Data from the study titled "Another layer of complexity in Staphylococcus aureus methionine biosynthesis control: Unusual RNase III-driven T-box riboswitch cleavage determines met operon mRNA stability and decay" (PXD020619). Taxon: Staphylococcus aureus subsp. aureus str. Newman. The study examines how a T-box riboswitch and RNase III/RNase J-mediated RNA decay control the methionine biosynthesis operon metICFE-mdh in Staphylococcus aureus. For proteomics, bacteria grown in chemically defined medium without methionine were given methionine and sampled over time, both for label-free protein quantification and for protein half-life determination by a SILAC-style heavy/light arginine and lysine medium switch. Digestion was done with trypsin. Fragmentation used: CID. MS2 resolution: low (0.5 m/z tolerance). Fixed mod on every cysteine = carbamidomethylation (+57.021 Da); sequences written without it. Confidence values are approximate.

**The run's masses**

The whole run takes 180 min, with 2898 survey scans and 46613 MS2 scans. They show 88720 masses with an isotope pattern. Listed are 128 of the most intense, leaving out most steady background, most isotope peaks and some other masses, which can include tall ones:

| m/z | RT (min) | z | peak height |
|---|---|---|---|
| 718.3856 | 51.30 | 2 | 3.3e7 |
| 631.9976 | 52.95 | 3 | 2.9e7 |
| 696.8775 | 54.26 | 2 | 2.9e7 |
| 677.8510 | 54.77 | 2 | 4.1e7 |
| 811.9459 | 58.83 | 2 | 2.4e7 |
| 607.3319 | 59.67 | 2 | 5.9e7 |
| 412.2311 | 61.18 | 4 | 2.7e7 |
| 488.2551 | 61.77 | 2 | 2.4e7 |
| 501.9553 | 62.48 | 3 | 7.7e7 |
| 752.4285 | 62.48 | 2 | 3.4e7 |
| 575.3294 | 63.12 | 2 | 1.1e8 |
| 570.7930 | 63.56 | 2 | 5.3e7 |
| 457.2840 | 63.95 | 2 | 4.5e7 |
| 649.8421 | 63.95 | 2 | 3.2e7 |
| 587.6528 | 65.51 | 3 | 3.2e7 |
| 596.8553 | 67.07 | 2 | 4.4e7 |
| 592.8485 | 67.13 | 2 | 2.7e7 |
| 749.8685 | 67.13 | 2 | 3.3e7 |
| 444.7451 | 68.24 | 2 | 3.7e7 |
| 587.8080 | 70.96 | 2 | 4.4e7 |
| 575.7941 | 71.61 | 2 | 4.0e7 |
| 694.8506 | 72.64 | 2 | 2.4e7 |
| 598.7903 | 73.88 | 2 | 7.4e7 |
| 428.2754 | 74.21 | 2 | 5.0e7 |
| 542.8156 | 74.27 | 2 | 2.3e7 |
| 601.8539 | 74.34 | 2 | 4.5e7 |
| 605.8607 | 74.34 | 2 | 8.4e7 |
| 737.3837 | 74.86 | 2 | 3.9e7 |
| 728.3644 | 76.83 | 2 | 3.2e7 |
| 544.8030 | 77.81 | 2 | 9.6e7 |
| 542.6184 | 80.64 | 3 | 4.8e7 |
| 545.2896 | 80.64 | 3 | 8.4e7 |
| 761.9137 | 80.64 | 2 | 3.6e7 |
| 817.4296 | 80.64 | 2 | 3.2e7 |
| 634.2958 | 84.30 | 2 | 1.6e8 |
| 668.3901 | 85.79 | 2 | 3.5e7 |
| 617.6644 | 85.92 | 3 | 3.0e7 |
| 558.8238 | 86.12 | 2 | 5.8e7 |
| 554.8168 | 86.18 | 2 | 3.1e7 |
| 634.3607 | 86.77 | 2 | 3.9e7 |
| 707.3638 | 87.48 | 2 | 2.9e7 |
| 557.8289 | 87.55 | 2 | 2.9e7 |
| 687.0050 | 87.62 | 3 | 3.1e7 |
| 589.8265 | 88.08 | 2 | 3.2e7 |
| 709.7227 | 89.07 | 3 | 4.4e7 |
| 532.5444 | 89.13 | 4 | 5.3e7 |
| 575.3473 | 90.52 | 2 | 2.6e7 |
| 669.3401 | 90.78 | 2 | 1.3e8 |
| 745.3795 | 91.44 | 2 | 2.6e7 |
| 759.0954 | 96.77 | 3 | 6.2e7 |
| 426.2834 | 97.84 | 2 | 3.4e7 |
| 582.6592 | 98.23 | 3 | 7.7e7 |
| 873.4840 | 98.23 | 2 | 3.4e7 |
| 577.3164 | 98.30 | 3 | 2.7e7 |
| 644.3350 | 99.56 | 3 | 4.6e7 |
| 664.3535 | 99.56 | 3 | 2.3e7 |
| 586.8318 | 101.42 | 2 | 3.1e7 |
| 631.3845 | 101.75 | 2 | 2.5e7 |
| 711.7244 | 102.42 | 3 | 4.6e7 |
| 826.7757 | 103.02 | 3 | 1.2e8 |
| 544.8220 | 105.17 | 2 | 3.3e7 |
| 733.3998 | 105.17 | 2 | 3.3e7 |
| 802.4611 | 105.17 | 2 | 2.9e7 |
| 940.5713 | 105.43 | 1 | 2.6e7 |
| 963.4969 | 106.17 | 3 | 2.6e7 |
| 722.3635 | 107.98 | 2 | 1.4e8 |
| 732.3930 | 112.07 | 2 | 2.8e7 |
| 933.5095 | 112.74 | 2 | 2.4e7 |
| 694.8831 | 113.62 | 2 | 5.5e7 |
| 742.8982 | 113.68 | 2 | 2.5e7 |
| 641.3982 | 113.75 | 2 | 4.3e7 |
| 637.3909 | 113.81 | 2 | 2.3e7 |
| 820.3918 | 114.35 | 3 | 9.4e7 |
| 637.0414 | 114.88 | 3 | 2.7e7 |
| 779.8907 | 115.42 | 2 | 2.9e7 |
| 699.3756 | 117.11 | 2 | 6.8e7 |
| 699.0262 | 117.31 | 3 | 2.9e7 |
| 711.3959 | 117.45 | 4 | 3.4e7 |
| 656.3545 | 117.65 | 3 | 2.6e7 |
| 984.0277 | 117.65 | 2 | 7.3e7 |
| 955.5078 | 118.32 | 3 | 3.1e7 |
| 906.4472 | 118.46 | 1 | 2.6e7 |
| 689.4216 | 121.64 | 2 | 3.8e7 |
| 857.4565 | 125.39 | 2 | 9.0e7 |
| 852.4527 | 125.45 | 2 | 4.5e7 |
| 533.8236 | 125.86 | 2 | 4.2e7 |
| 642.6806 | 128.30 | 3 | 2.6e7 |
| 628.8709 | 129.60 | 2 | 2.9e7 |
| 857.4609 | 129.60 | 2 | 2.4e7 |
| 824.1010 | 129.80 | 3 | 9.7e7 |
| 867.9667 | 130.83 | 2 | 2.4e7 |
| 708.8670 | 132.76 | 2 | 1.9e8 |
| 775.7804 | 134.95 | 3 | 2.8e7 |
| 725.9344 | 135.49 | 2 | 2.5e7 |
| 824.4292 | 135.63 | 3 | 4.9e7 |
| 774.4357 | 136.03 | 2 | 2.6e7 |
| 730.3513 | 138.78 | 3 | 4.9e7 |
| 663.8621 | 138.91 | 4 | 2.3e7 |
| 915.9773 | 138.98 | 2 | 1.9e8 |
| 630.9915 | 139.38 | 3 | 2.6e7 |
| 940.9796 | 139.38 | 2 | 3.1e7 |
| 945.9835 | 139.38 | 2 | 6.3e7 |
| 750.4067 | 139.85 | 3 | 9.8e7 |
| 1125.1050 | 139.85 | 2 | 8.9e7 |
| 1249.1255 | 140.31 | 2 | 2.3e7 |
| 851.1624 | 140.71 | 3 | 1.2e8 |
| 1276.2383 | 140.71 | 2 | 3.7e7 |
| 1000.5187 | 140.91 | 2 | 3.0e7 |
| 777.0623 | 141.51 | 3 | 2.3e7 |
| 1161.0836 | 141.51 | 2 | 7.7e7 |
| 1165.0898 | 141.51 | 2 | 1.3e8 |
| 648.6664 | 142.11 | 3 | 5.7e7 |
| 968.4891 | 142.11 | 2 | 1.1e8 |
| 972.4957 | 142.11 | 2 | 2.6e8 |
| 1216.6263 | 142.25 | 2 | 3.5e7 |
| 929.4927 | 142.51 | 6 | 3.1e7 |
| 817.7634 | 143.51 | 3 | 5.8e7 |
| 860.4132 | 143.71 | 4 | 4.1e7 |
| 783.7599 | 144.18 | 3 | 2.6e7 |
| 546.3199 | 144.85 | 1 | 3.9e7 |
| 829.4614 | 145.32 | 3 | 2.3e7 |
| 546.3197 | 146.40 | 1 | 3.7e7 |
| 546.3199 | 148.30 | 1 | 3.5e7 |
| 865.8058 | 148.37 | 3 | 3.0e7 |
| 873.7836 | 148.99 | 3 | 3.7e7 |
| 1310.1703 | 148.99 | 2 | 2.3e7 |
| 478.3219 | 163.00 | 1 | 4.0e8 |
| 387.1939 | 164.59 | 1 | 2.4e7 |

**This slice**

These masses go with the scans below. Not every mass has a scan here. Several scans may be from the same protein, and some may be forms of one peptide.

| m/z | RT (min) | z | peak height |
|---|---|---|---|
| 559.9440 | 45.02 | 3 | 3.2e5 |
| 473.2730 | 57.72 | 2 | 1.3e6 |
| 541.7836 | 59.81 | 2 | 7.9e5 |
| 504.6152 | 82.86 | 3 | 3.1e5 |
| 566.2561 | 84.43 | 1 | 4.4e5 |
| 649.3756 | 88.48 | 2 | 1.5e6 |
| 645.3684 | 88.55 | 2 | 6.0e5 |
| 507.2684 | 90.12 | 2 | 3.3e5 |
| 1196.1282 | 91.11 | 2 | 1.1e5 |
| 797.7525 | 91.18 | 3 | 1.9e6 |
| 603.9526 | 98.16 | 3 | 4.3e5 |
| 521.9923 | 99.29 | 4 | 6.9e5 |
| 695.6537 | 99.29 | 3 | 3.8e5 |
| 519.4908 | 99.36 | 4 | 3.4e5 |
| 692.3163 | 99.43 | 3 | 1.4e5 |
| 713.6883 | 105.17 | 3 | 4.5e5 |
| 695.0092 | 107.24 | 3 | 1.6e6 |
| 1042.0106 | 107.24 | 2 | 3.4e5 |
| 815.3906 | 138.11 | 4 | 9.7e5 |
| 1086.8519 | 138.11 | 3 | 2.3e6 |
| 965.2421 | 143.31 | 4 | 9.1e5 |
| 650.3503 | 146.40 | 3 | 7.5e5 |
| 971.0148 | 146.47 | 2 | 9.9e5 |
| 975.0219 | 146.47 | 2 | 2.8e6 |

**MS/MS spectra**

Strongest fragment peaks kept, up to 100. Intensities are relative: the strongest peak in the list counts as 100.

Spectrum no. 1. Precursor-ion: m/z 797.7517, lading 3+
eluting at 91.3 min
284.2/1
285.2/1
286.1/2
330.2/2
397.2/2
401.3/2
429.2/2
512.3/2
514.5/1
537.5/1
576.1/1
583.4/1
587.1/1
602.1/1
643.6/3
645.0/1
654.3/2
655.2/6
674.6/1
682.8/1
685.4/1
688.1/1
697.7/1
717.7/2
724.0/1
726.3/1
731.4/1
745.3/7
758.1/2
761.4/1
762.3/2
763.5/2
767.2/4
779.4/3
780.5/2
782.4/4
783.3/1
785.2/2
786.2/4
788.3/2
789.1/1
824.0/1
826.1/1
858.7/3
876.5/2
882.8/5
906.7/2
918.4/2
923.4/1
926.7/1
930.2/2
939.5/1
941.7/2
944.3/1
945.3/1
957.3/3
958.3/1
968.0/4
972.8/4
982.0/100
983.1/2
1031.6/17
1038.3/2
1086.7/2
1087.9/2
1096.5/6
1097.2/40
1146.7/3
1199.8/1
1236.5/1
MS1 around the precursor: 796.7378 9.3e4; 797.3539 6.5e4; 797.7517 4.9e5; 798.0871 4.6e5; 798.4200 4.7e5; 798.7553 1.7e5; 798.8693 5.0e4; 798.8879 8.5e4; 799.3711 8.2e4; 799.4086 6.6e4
Leading candidate: VVMVPNTPTEK[+8.0142]DDVIAENYLK[+8.0142]
How sure: almost certain, 99%
Protein: Ribulose-5-phosphate reductase (tarJ, A0A0H3K5U9)
Fragment ions: y6 = 745.3, y8 = 957.3, y17^2 = 982.0, y17^3 = 655.2, y18^2 = 1031.6, y19^2 = 1097.2, y20^2 = 1146.7, b4 = 429.2, b14^2 = 767.2, y19-H2O^2 = 1087.9, y8 isotope = 958.3

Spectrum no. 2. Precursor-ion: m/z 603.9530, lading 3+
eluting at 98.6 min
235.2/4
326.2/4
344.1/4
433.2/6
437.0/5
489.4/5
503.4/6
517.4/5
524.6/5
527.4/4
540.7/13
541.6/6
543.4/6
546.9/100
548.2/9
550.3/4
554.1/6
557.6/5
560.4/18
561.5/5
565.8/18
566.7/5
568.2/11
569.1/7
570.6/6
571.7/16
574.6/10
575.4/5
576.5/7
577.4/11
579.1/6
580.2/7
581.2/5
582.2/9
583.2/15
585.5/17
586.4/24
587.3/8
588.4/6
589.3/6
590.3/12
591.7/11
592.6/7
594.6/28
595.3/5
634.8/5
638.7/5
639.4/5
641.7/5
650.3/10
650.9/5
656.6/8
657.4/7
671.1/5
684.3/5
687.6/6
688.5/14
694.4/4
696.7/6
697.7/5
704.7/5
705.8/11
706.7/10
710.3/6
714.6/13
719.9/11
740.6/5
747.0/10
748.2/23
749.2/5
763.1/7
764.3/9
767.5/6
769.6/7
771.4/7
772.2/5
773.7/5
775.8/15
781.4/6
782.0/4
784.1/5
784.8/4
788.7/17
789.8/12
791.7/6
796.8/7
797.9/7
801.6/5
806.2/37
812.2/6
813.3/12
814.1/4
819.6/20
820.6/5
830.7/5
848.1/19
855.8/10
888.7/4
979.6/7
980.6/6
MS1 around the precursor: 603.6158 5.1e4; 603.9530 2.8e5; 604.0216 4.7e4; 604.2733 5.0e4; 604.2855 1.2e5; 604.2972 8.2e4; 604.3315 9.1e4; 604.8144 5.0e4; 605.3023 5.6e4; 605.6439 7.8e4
Leading candidate: HFLSSTDQNTLYSMR[+10.0083]
How sure: less likely, 25%
Protein: Mannosyl-glycoprotein endo-beta-N-acetylglucosamidase (NWMN_1667, A0A0H3KH72), if the peptide is right
Fragment ions: b13^2 = 748.2, b14^2 = 813.3, y4-H2O = 548.2, y9-H2O^2 = 560.4

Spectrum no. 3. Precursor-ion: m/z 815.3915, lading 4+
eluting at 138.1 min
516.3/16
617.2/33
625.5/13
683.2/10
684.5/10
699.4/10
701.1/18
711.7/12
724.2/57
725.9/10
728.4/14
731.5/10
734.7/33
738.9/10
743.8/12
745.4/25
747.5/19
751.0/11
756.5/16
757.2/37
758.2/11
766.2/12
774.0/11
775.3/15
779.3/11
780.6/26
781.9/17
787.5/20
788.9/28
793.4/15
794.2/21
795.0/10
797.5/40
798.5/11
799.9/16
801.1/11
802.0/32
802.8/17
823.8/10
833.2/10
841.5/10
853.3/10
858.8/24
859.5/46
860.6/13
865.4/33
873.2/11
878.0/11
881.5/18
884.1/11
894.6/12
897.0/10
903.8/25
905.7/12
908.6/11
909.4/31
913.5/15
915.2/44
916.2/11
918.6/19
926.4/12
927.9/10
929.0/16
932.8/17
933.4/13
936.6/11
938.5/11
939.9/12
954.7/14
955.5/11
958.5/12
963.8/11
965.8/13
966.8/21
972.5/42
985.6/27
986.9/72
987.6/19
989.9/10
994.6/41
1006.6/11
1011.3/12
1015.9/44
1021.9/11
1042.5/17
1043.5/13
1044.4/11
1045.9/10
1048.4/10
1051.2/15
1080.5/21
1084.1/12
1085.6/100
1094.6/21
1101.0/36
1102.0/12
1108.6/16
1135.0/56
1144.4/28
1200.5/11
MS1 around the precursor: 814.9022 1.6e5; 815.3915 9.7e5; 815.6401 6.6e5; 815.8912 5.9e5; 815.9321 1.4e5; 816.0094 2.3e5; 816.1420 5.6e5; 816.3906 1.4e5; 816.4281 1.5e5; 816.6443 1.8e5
Leading candidate: AGNTTFLCGVNDDR[+10.0083]VDEILSVINQTCGNR[+10.0083]
How sure: almost certain, 99%
Protein: Uncharacterized protein (NWMN_0447, A0A0H3K740)
Fragment ions: y4 = 516.3, y5 = 617.2, y6 = 745.4, y7 = 859.5, y8 = 972.5, b8 = 865.4, b18^2 = 994.6, b19^2 = 1051.2, b20^2 = 1094.6, b20-H2O^2 = 1085.6, y7 isotope = 860.6

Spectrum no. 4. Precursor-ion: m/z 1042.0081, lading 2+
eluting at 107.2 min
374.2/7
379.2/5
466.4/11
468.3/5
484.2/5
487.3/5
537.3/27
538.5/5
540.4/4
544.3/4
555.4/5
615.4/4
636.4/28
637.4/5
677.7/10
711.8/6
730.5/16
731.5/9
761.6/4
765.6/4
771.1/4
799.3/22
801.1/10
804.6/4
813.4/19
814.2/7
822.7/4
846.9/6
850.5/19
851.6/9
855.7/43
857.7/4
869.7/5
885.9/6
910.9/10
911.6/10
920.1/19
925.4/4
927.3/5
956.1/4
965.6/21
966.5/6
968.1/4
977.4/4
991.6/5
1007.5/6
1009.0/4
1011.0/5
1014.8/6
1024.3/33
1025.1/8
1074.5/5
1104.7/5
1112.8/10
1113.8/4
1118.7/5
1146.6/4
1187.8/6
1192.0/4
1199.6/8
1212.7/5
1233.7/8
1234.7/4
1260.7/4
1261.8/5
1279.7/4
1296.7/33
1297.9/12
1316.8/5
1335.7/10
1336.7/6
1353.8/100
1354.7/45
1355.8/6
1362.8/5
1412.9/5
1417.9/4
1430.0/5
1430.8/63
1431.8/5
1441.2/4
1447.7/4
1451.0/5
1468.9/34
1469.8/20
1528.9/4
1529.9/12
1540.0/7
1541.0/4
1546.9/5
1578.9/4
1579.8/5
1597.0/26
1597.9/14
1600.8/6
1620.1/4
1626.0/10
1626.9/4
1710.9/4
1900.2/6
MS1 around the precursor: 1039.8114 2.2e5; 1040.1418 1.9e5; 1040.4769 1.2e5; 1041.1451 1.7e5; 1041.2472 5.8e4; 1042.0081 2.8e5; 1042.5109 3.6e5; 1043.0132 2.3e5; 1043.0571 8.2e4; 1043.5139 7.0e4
Leading candidate: MLELGADGPSFDTIVASGHR[+10.0083]
How sure: almost certain, 99%
Protein: Proline dipeptidase (NWMN_1434, A0A0H3KCW8)
Fragment ions: y3 = 379.2, y4 = 466.4, y5 = 537.3, y6 = 636.4, y8 = 850.5, y9 = 965.6, y10 = 1112.8, y11 = 1199.6, y12 = 1296.7, y13 = 1353.8, y13^2 = 677.7, y14 = 1468.9, y15 = 1540.0, y16 = 1597.0, y16^2 = 799.3, y17^2 = 855.7, y18^2 = 920.1, b3 = 374.2, b4 = 487.3, b5 = 544.3, b6 = 615.4, b7 = 730.5, b11 = 1118.7, b12 = 1233.7, b14 = 1447.7, b15 = 1546.9, y12-NH3 = 1279.7, y13-H2O = 1335.7, y16-H2O = 1578.9, y16-NH3 = 1579.8, y18-H2O^2 = 910.9, b15-H2O = 1528.9, y5 isotope = 538.5, y6 isotope = 637.4, b7 isotope = 731.5, y8 isotope = 851.6, y9 isotope = 966.5, y10 isotope = 1113.8, b12 isotope = 1234.7, y12 isotope = 1297.9, y13 isotope = 1354.7, y14 isotope = 1469.8, y15 isotope = 1541.0, y16 isotope = 1597.9

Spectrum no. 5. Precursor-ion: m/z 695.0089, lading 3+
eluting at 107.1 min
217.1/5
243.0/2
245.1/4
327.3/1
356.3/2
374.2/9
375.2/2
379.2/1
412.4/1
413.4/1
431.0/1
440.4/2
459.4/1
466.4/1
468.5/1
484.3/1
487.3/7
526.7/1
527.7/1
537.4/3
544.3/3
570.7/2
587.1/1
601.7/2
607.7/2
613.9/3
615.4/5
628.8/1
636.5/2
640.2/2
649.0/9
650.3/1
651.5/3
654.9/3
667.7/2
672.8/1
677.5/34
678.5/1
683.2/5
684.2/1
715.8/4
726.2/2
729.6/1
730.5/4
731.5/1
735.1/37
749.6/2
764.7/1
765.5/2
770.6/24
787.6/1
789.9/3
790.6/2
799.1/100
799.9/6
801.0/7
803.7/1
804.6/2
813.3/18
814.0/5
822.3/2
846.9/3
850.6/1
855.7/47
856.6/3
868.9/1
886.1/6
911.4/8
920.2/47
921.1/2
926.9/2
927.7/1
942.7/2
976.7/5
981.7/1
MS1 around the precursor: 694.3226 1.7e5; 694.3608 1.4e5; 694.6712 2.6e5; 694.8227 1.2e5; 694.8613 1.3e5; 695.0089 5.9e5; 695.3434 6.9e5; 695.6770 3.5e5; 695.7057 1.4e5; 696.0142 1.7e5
The same neutral mass as scan 4, in a different charge state and at about the same time. Recurring here: that scan's b6, b7, y5, y6, y13^2, y16^2, y17^2 and y18^2.
Leading candidate: MLELGADGPSFDTIVASGHR[+10.0083]
How sure: almost certain, 99%
Protein: Proline dipeptidase (NWMN_1434, A0A0H3KCW8)
Fragment ions: y5 = 537.4, y6 = 636.5, y12^2 = 649.0, y13^2 = 677.5, y14^2 = 735.1, y15^2 = 770.6, y16^2 = 799.1, y17^2 = 855.7, y18^2 = 920.2, y19^2 = 976.7, b2 = 245.1, b3 = 374.2, b4 = 487.3, b5 = 544.3, b6 = 615.4, b7 = 730.5, a2 = 217.1, y18-H2O^2 or y18-NH3^2 = 911.4, b3 isotope = 375.2, b7 isotope = 731.5

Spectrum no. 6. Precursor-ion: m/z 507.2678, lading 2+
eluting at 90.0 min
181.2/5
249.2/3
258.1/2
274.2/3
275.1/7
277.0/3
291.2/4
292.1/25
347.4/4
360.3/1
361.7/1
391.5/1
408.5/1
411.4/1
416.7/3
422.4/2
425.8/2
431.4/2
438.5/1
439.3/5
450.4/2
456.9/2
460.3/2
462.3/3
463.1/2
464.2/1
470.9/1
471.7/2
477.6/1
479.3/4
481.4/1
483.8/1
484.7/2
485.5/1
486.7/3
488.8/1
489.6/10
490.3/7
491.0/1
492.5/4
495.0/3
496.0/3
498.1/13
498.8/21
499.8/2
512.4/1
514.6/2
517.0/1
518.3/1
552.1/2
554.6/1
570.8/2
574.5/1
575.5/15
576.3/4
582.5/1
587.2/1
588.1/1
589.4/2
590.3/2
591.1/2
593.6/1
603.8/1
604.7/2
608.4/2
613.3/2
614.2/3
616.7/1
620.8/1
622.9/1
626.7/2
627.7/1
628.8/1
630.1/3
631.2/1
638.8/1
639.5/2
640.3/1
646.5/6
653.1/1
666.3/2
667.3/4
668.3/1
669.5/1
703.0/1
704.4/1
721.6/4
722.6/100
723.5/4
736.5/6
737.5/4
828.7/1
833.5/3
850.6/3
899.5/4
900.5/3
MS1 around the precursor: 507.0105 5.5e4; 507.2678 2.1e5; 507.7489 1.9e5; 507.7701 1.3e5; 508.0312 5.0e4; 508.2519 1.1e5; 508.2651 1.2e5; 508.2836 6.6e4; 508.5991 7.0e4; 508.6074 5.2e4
Leading candidate: YQFLDLSK
How sure: almost certain, 99%
Protein: Mannosyl-glycoprotein endo-beta-N-acetylglucosamidase (NWMN_1667, A0A0H3KH72)
Fragment ions: y3 = 347.4, y4 = 462.3, y5 = 575.5, y6 = 722.6, y7 = 850.6, y7^2 = 425.8, b2 = 292.1, b3 = 439.3, y7-NH3 = 833.5, b2-H2O = 274.2, parent-H2O^2 = 498.1, y5 isotope = 576.3, y6 isotope = 723.5

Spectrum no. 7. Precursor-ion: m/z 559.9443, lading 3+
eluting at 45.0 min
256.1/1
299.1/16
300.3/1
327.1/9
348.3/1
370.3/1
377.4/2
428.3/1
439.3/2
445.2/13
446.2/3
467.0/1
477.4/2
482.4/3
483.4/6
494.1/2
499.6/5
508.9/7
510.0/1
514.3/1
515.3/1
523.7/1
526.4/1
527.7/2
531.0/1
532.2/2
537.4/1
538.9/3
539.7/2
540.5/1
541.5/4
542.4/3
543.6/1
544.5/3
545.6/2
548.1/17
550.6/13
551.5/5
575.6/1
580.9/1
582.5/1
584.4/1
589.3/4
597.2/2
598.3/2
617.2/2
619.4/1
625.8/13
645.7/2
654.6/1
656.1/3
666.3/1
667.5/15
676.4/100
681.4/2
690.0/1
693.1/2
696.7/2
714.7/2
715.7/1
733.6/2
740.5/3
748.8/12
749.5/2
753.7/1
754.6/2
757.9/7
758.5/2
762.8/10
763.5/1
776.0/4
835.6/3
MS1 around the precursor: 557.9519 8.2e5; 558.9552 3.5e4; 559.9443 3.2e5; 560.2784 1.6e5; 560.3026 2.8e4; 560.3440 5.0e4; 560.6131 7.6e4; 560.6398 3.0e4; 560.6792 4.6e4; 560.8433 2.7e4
Leading candidate: YYTGSR[+10.0083]DENVLSQK[+8.0142]
How sure: almost certain, 99%
Protein: Ribulose-5-phosphate reductase (tarJ, A0A0H3K5U9)
Fragment ions: y4 = 483.4, y11^2 = 625.8, y12^2 = 676.4, y13^2 = 757.9, b2 = 327.1, b10^2 = 598.3, b13^2 = 762.8, y12-H2O^2 = 667.5, y13-H2O^2 = 748.8, a2 = 299.1

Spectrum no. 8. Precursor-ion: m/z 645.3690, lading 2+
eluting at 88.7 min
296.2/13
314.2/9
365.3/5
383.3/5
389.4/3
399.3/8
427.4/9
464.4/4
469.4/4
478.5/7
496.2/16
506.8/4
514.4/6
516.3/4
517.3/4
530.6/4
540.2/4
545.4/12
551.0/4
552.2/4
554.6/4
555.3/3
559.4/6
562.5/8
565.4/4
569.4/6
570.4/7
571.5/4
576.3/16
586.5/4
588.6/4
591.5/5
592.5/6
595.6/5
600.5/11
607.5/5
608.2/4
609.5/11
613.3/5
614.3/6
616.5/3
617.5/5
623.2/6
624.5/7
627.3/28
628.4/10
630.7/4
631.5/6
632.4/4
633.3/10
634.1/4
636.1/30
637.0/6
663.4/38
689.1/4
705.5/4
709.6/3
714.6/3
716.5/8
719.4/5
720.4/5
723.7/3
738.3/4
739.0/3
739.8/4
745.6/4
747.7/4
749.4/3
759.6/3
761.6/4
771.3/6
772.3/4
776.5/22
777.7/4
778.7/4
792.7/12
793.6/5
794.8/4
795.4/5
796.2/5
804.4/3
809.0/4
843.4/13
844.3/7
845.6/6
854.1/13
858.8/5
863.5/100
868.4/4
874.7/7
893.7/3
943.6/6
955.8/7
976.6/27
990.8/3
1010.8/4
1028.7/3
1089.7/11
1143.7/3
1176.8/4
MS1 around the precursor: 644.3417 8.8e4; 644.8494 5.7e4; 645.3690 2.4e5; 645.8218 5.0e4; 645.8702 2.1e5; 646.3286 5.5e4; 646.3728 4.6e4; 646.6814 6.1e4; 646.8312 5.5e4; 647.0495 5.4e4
Leading candidate: ISLISISNTVDK
How sure: almost certain, 99%
Protein: Proline dipeptidase (NWMN_1434, A0A0H3KCW8)
Fragment ions: y5 = 576.3, y6 = 663.4, y7 = 776.5, y8 = 863.5, y9 = 976.6, y10 = 1089.7, y10^2 = 545.4, y11 = 1176.8, b3 = 314.2, b4 = 427.4, b5 = 514.4, b6 = 627.3, b7 = 714.6, b10 = 1028.7, b11 = 1143.7, y8-H2O = 845.6, b3-H2O = 296.2, b5-H2O = 496.2, b6-H2O = 609.5, a4 = 399.3, parent-H2O^2 = 636.1, b6 isotope = 628.4

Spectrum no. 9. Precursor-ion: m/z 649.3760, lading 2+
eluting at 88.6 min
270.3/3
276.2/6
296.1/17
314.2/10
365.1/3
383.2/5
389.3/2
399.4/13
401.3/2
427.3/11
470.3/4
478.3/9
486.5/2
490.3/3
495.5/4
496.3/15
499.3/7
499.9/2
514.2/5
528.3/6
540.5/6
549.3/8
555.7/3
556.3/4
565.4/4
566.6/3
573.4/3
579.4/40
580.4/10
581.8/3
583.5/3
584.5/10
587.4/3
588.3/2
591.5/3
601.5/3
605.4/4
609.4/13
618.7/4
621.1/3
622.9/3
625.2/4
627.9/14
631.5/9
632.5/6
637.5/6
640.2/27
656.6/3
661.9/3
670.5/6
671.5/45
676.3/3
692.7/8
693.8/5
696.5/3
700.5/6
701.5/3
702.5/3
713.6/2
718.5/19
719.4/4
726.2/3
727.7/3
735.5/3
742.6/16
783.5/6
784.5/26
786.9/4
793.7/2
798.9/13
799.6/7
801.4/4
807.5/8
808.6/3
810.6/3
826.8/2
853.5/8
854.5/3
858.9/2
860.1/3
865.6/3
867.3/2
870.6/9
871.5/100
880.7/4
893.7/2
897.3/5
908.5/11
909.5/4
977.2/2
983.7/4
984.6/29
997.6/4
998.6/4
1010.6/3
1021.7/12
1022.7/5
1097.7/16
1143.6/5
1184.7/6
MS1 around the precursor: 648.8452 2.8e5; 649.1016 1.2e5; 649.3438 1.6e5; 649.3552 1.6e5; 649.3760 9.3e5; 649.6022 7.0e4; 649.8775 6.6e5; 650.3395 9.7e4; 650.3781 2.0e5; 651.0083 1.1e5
Against scan 8, the neutral mass is about 8.01 Da heavier. Shared peaks include scan 8's b3, b4 and b11. Moved by the same mass: scan 8's y5 to 584.5, y6 to 671.5, y7 to 784.5, y8 to 871.5, y9 to 984.6.
Leading candidate: ISLISISNTVDK[+8.0142]
How sure: almost certain, 99%
Protein: Proline dipeptidase (NWMN_1434, A0A0H3KCW8)
Fragment ions: y2 = 270.3, y4 = 470.3, y5 = 584.5, y6 = 671.5, y7 = 784.5, y8 = 871.5, y9 = 984.6, y10 = 1097.7, y11 = 1184.7, b3 = 314.2, b4 = 427.3, b11 = 1143.6, y8-H2O = 853.5, b3-H2O = 296.1, b5-H2O = 496.3, b7-H2O = 696.5, b8-H2O = 810.6, b10-H2O = 1010.6, a4 = 399.4, a5 = 486.5

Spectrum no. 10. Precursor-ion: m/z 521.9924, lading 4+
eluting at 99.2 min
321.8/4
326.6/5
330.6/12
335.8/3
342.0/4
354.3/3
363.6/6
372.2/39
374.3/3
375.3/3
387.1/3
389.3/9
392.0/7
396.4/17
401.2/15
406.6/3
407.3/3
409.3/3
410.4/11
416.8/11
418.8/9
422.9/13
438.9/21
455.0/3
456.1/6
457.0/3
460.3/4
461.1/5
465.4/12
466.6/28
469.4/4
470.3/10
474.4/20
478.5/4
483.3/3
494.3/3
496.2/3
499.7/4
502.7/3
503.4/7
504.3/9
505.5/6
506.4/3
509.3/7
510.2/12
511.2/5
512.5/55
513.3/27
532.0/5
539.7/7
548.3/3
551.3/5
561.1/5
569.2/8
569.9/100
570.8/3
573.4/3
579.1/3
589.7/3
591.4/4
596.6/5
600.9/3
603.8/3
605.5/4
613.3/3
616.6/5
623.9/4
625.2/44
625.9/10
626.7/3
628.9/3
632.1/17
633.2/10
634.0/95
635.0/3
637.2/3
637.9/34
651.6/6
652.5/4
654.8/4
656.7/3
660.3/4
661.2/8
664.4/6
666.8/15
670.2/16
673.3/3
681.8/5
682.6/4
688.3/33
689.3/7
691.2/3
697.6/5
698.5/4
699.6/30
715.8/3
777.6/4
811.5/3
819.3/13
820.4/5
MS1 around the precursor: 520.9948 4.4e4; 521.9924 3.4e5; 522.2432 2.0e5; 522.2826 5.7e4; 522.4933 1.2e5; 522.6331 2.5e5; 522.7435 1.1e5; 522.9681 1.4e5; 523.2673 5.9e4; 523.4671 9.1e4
Leading candidate: SSGHDGFMQDFVLLNHDR[+10.0083]
How sure: almost certain, 99%
Protein: Ribulose-5-phosphate reductase (tarJ, A0A0H3K5U9)
Fragment ions: y4 = 551.3, y5 = 664.4, y6^2 = 389.3, y7^2 = 438.9, y8^2 = 512.5, y9^2 = 569.9, y10^2 = 634.0, y11^2 = 699.6, y16^3 = 637.9, y17^3 = 666.8, b7 = 688.3, b8 = 819.3, b8^2 = 410.4, b9^2 = 474.4, b7-H2O = 670.2, b9-H2O^2 = 465.4, b7 isotope = 689.3, b8 isotope = 820.4

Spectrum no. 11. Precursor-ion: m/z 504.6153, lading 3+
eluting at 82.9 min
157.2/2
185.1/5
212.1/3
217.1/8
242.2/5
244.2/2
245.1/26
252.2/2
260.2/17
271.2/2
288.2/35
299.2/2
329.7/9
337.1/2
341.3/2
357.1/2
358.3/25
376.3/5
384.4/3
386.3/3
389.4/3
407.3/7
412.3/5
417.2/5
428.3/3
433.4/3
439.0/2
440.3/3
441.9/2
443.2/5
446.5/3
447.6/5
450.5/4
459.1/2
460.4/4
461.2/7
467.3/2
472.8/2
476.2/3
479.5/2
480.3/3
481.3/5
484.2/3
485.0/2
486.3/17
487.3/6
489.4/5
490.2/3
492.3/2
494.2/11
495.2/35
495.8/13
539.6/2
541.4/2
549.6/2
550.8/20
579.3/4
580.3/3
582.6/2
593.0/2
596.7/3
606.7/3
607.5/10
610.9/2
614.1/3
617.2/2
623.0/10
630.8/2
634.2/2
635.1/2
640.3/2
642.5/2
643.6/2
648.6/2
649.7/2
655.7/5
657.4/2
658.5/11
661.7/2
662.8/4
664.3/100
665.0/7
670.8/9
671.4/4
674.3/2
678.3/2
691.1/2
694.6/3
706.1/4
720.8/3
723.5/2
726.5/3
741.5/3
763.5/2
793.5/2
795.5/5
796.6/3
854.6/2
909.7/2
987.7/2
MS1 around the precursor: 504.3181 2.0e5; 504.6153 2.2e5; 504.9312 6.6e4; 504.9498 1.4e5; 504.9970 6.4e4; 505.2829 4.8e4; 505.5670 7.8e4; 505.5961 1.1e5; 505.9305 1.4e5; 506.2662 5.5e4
Leading candidate: ALNLISELPDGHPK[+8.0142]
How sure: almost certain, 99%
Protein: Heptaprenyl diphosphate synthase component II (hepT, A0A0H3K8L1)
Fragment ions: y6 = 658.5, y6^2 = 329.7, y9^2 = 494.2, y10^2 = 550.8, y11^2 = 607.5, y12^2 = 664.3, b2 = 185.1, b3 = 299.2, b4 = 412.3, b7 = 741.5, a3 = 271.2, b13-H2O^2 or b13-NH3^2 = 670.8

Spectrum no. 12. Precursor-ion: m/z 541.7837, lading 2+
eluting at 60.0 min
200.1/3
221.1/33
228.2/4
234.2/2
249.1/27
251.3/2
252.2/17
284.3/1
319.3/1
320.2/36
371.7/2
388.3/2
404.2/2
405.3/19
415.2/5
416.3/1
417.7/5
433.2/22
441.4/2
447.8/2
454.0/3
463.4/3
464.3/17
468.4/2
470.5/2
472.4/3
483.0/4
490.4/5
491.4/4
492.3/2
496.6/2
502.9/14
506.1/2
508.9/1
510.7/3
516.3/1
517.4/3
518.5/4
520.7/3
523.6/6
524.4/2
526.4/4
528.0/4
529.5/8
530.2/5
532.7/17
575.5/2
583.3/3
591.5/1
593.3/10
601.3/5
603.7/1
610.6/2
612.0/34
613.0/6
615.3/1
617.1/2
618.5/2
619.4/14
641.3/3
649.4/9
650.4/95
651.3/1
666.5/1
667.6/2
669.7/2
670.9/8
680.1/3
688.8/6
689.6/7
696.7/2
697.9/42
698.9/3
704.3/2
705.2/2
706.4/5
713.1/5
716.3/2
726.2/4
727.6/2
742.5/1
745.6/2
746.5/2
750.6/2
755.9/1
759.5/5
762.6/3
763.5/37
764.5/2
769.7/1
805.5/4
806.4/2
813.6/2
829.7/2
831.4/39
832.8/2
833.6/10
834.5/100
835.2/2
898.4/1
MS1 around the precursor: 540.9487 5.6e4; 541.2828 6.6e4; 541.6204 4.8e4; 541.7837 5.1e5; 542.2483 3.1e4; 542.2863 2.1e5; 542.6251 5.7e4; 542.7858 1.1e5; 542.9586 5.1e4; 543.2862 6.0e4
Leading candidate: TFAIGEPDPK[+8.0142]
How sure: almost certain, 99%
Protein: Proline dipeptidase (NWMN_1434, A0A0H3KCW8)
Fragment ions: y2 = 252.2, y4 = 464.3, y5 = 593.3, y6 = 650.4, y7 = 763.5, y8 = 834.5, b2 = 249.1, b3 = 320.2, b4 = 433.2, b5 = 490.4, b6 = 619.4, b8 = 831.4, b4-H2O = 415.2, b6-H2O = 601.3, a2 = 221.1, a4 = 405.3, parent-H2O^2 = 532.7, b4-H2O isotope = 416.3, y6 isotope = 651.3, y7 isotope = 764.5

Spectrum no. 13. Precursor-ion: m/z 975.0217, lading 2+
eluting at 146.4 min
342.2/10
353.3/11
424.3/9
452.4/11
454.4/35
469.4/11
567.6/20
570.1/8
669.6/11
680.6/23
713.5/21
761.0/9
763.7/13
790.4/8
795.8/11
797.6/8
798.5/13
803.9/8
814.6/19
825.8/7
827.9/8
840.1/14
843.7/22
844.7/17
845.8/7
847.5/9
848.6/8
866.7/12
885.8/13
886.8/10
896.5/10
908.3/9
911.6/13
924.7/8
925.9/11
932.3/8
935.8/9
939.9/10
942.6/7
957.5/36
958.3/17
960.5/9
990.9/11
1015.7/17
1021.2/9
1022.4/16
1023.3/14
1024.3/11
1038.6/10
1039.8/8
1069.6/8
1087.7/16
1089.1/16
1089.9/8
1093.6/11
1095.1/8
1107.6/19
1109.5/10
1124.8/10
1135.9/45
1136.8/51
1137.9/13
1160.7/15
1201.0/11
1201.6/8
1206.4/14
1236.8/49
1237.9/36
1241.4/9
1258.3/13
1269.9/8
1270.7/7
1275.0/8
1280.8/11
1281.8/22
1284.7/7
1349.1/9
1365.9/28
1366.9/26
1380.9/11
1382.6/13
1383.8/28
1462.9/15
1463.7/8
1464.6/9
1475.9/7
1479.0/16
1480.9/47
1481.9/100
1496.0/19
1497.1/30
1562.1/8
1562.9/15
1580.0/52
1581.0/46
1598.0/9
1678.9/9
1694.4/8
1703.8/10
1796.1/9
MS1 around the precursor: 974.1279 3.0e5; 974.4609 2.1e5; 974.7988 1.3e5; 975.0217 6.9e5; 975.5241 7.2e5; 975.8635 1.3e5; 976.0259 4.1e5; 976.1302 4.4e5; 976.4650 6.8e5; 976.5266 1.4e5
Leading candidate: AANIVDETYEYILTVVK[+8.0142]
How sure: almost certain, 99%
Protein: Proline dipeptidase (NWMN_1434, A0A0H3KCW8)
Fragment ions: y4 = 454.4, y5 = 567.6, y6 = 680.6, y7 = 843.7, y9 = 1135.9, y10 = 1236.8, y11 = 1365.9, y12 = 1480.9, y13 = 1580.0, y16^2 = 939.9, b5 = 469.4, b7 = 713.5, b8 = 814.6, b11 = 1269.9, b13 = 1496.0, y7-H2O = 825.8, y12-H2O = 1462.9, b4-NH3 = 353.3, b5-NH3 = 452.4, b8-NH3 = 797.6, b9-NH3 = 960.5, b15-NH3 = 1678.9, y10 isotope = 1237.9, b11 isotope = 1270.7, y11 isotope = 1366.9, y12-H2O isotope = 1463.7, y13 isotope = 1581.0

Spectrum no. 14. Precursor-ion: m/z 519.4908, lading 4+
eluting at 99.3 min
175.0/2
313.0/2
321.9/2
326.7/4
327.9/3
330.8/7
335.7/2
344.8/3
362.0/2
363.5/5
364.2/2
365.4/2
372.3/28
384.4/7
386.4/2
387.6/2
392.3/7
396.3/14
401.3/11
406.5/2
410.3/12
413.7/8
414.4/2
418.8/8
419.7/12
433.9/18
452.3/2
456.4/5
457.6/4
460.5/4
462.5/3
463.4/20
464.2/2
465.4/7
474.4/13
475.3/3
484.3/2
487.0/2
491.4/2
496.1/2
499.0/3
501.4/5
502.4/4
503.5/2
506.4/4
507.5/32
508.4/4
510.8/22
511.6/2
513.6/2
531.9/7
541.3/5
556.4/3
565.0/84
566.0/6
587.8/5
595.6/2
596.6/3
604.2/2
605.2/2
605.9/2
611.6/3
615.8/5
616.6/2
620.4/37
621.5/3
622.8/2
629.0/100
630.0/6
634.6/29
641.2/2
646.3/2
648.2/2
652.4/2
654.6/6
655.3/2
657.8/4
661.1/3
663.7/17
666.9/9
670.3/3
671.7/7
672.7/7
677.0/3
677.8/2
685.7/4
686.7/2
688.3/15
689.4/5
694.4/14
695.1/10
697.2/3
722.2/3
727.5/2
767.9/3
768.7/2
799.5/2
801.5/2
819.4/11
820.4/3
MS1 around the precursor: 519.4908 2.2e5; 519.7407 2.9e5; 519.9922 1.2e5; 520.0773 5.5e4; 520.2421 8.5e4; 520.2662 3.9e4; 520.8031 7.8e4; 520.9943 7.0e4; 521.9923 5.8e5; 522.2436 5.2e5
Relative to scan 10, the neutral mass is about 10.01 Da lighter. The peaks in common include that scan's b7, b8 and b9^2. Shifted by that mass, divided by the ion's charge: scan 10's y7^2 to 433.9, y8^2 to 507.5, y9^2 to 565.0, y10^2 to 629.0, y11^2 to 694.4.
Leading candidate: SSGHDGFMQDFVLLNHDR
How sure: almost certain, 99%
Protein: Ribulose-5-phosphate reductase (tarJ, A0A0H3K5U9)
Fragment ions: y7^2 = 433.9, y8^2 = 507.5, y9^2 = 565.0, y10^2 = 629.0, y10^3 = 419.7, y11^2 = 694.4, y11^3 = 463.4, y17^3 = 663.7, b5 = 484.3, b7 = 688.3, b8 = 819.4, b9^2 = 474.4, b8^2 or y3-NH3 = 410.3, y16^3 or b17^3 = 634.6, b7 isotope = 689.4, b8 isotope = 820.4

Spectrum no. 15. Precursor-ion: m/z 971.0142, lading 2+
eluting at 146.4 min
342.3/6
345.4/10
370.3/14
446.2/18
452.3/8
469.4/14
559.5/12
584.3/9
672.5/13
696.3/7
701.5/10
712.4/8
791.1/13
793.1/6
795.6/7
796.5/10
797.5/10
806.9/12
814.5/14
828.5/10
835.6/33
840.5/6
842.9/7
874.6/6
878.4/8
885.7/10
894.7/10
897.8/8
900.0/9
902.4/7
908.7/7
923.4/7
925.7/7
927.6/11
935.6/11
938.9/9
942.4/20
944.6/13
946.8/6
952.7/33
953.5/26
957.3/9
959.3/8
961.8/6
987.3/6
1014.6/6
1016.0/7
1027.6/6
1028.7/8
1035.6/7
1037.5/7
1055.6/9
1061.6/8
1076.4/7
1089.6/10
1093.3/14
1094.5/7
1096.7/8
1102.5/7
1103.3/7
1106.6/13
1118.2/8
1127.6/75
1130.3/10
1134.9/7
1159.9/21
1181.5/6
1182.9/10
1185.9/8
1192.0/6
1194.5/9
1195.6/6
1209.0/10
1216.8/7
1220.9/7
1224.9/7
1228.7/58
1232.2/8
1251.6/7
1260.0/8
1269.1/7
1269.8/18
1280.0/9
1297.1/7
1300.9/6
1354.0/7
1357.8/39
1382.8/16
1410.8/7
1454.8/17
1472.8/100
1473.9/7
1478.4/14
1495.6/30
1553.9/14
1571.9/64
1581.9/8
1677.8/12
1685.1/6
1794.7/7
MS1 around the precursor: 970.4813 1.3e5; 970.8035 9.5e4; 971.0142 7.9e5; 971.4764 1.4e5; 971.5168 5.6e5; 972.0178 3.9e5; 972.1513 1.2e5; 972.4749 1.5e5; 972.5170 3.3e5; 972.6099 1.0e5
Against scan 13, the neutral mass is about 8.02 Da lighter. Shared peaks include that scan's b5, b8, b11 and b13. Moved by the same mass: that scan's y4 to 446.2, y5 to 559.5, y6 to 672.5, y7 to 835.6, y9 to 1127.6.
Leading candidate: AANIVDETYEYILTVVK
How sure: almost certain, 99%
Protein: Proline dipeptidase (NWMN_1434, A0A0H3KCW8)
Fragment ions: y3 = 345.4, y4 = 446.2, y5 = 559.5, y6 = 672.5, y7 = 835.6, y9 = 1127.6, y10 = 1228.7, y11 = 1357.8, y12 = 1472.8, y13 = 1571.9, y14 = 1685.1, y14^2 = 842.9, y15^2 = 900.0, y16^2 = 935.6, b4 = 370.3, b5 = 469.4, b6 = 584.3, b8 = 814.5, b10 = 1106.6, b11 = 1269.8, b12 = 1382.8, b13 = 1495.6, y12-H2O = 1454.8, y13-H2O = 1553.9, b5-NH3 = 452.3, b7-NH3 = 696.3, b8-H2O = 796.5, b10-NH3 = 1089.6, b11-H2O = 1251.6, b15-H2O = 1677.8, a4 = 342.3, y12 isotope = 1473.9

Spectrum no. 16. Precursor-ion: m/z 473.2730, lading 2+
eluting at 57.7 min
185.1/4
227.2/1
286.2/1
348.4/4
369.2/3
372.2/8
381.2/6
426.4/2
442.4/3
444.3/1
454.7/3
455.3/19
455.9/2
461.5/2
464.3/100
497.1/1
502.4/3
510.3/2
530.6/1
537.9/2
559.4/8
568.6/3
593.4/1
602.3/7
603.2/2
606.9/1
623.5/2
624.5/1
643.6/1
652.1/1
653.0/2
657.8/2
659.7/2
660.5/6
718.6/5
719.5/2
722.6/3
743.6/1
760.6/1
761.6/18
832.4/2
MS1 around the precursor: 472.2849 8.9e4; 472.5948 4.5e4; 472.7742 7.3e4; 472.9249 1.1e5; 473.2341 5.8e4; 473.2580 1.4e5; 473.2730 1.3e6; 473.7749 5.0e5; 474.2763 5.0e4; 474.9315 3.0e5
Leading candidate: LATTGGFLR[+10.0083]
How sure: almost certain, 99%
Protein: Uncharacterized protein (NWMN_0447, A0A0H3K740)
Fragment ions: y4 = 502.4, y5 = 559.4, y6 = 660.5, y8 = 832.4, b4-H2O = 369.2, y7 or b8 = 761.6, parent-H2O^2 = 464.3

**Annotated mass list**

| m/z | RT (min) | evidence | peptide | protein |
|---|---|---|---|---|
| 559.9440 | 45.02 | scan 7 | YYTGSR[+10.0083]DENVLSQK[+8.0142] | tarJ |
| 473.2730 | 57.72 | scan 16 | LATTGGFLR[+10.0083] | Uncharacterized protein (A0A0H3K740) |
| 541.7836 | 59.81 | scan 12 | TFAIGEPDPK[+8.0142] | Proline dipeptidase (A0A0H3KCW8) |
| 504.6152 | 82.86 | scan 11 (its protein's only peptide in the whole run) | ALNLISELPDGHPK[+8.0142] | hepT (rests on one peptide) |
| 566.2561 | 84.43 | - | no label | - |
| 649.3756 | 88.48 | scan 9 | ISLISISNTVDK[+8.0142] | Proline dipeptidase (A0A0H3KCW8) |
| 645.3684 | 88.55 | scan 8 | ISLISISNTVDK | Proline dipeptidase (A0A0H3KCW8) |
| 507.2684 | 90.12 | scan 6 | YQFLDLSK | Mannosyl-glycoprotein endo-beta-N-acetylglucosamidase (A0A0H3KH72) |
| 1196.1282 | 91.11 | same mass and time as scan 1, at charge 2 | VVMVPNTPTEK[+8.0142]DDVIAENYLK[+8.0142] | tarJ |
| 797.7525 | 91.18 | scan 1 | VVMVPNTPTEK[+8.0142]DDVIAENYLK[+8.0142] | tarJ |
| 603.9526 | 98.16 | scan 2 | HFLSSTDQNTLYSMR[+10.0083] (only a guess) | Mannosyl-glycoprotein endo-beta-N-acetylglucosamidase (A0A0H3KH72), if the peptide is right |
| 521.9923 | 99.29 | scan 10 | SSGHDGFMQDFVLLNHDR[+10.0083] | tarJ |
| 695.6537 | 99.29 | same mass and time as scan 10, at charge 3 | SSGHDGFMQDFVLLNHDR[+10.0083] | tarJ |
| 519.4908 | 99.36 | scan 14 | SSGHDGFMQDFVLLNHDR | tarJ |
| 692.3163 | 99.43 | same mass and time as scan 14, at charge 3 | SSGHDGFMQDFVLLNHDR | tarJ |
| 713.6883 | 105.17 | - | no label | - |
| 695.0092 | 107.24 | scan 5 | MLELGADGPSFDTIVASGHR[+10.0083] | Proline dipeptidase (A0A0H3KCW8) |
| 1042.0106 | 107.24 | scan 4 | MLELGADGPSFDTIVASGHR[+10.0083] | Proline dipeptidase (A0A0H3KCW8) |
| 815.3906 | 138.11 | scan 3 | AGNTTFLCGVNDDR[+10.0083]VDEILSVINQTCGNR[+10.0083] | Uncharacterized protein (A0A0H3K740) |
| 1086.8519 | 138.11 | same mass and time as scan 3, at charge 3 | AGNTTFLCGVNDDR[+10.0083]VDEILSVINQTCGNR[+10.0083] | Uncharacterized protein (A0A0H3K740) |
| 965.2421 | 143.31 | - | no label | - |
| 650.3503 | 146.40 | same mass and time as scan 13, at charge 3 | AANIVDETYEYILTVVK[+8.0142] | Proline dipeptidase (A0A0H3KCW8) |
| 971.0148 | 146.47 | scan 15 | AANIVDETYEYILTVVK | Proline dipeptidase (A0A0H3KCW8) |
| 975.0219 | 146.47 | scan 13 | AANIVDETYEYILTVVK[+8.0142] | Proline dipeptidase (A0A0H3KCW8) |

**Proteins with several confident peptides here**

- Scans 1, 7, 10 and 14: 3 peptides of Ribulose-5-phosphate reductase (tarJ, A0A0H3K5U9). These scans cover residues 44-57, 84-104 and 110-127 of its 341 residues.
- Scans 3 and 16: 2 peptides of Uncharacterized protein (NWMN_0447, A0A0H3K740). These scans cover residues 30-67 of its 109 residues.
- Scans 4, 5, 8, 9, 12, 13 and 15: 4 peptides of Proline dipeptidase (NWMN_1434, A0A0H3KCW8). These scans cover residues 111-122, 138-154, 170-189 and 226-235 of its 353 residues.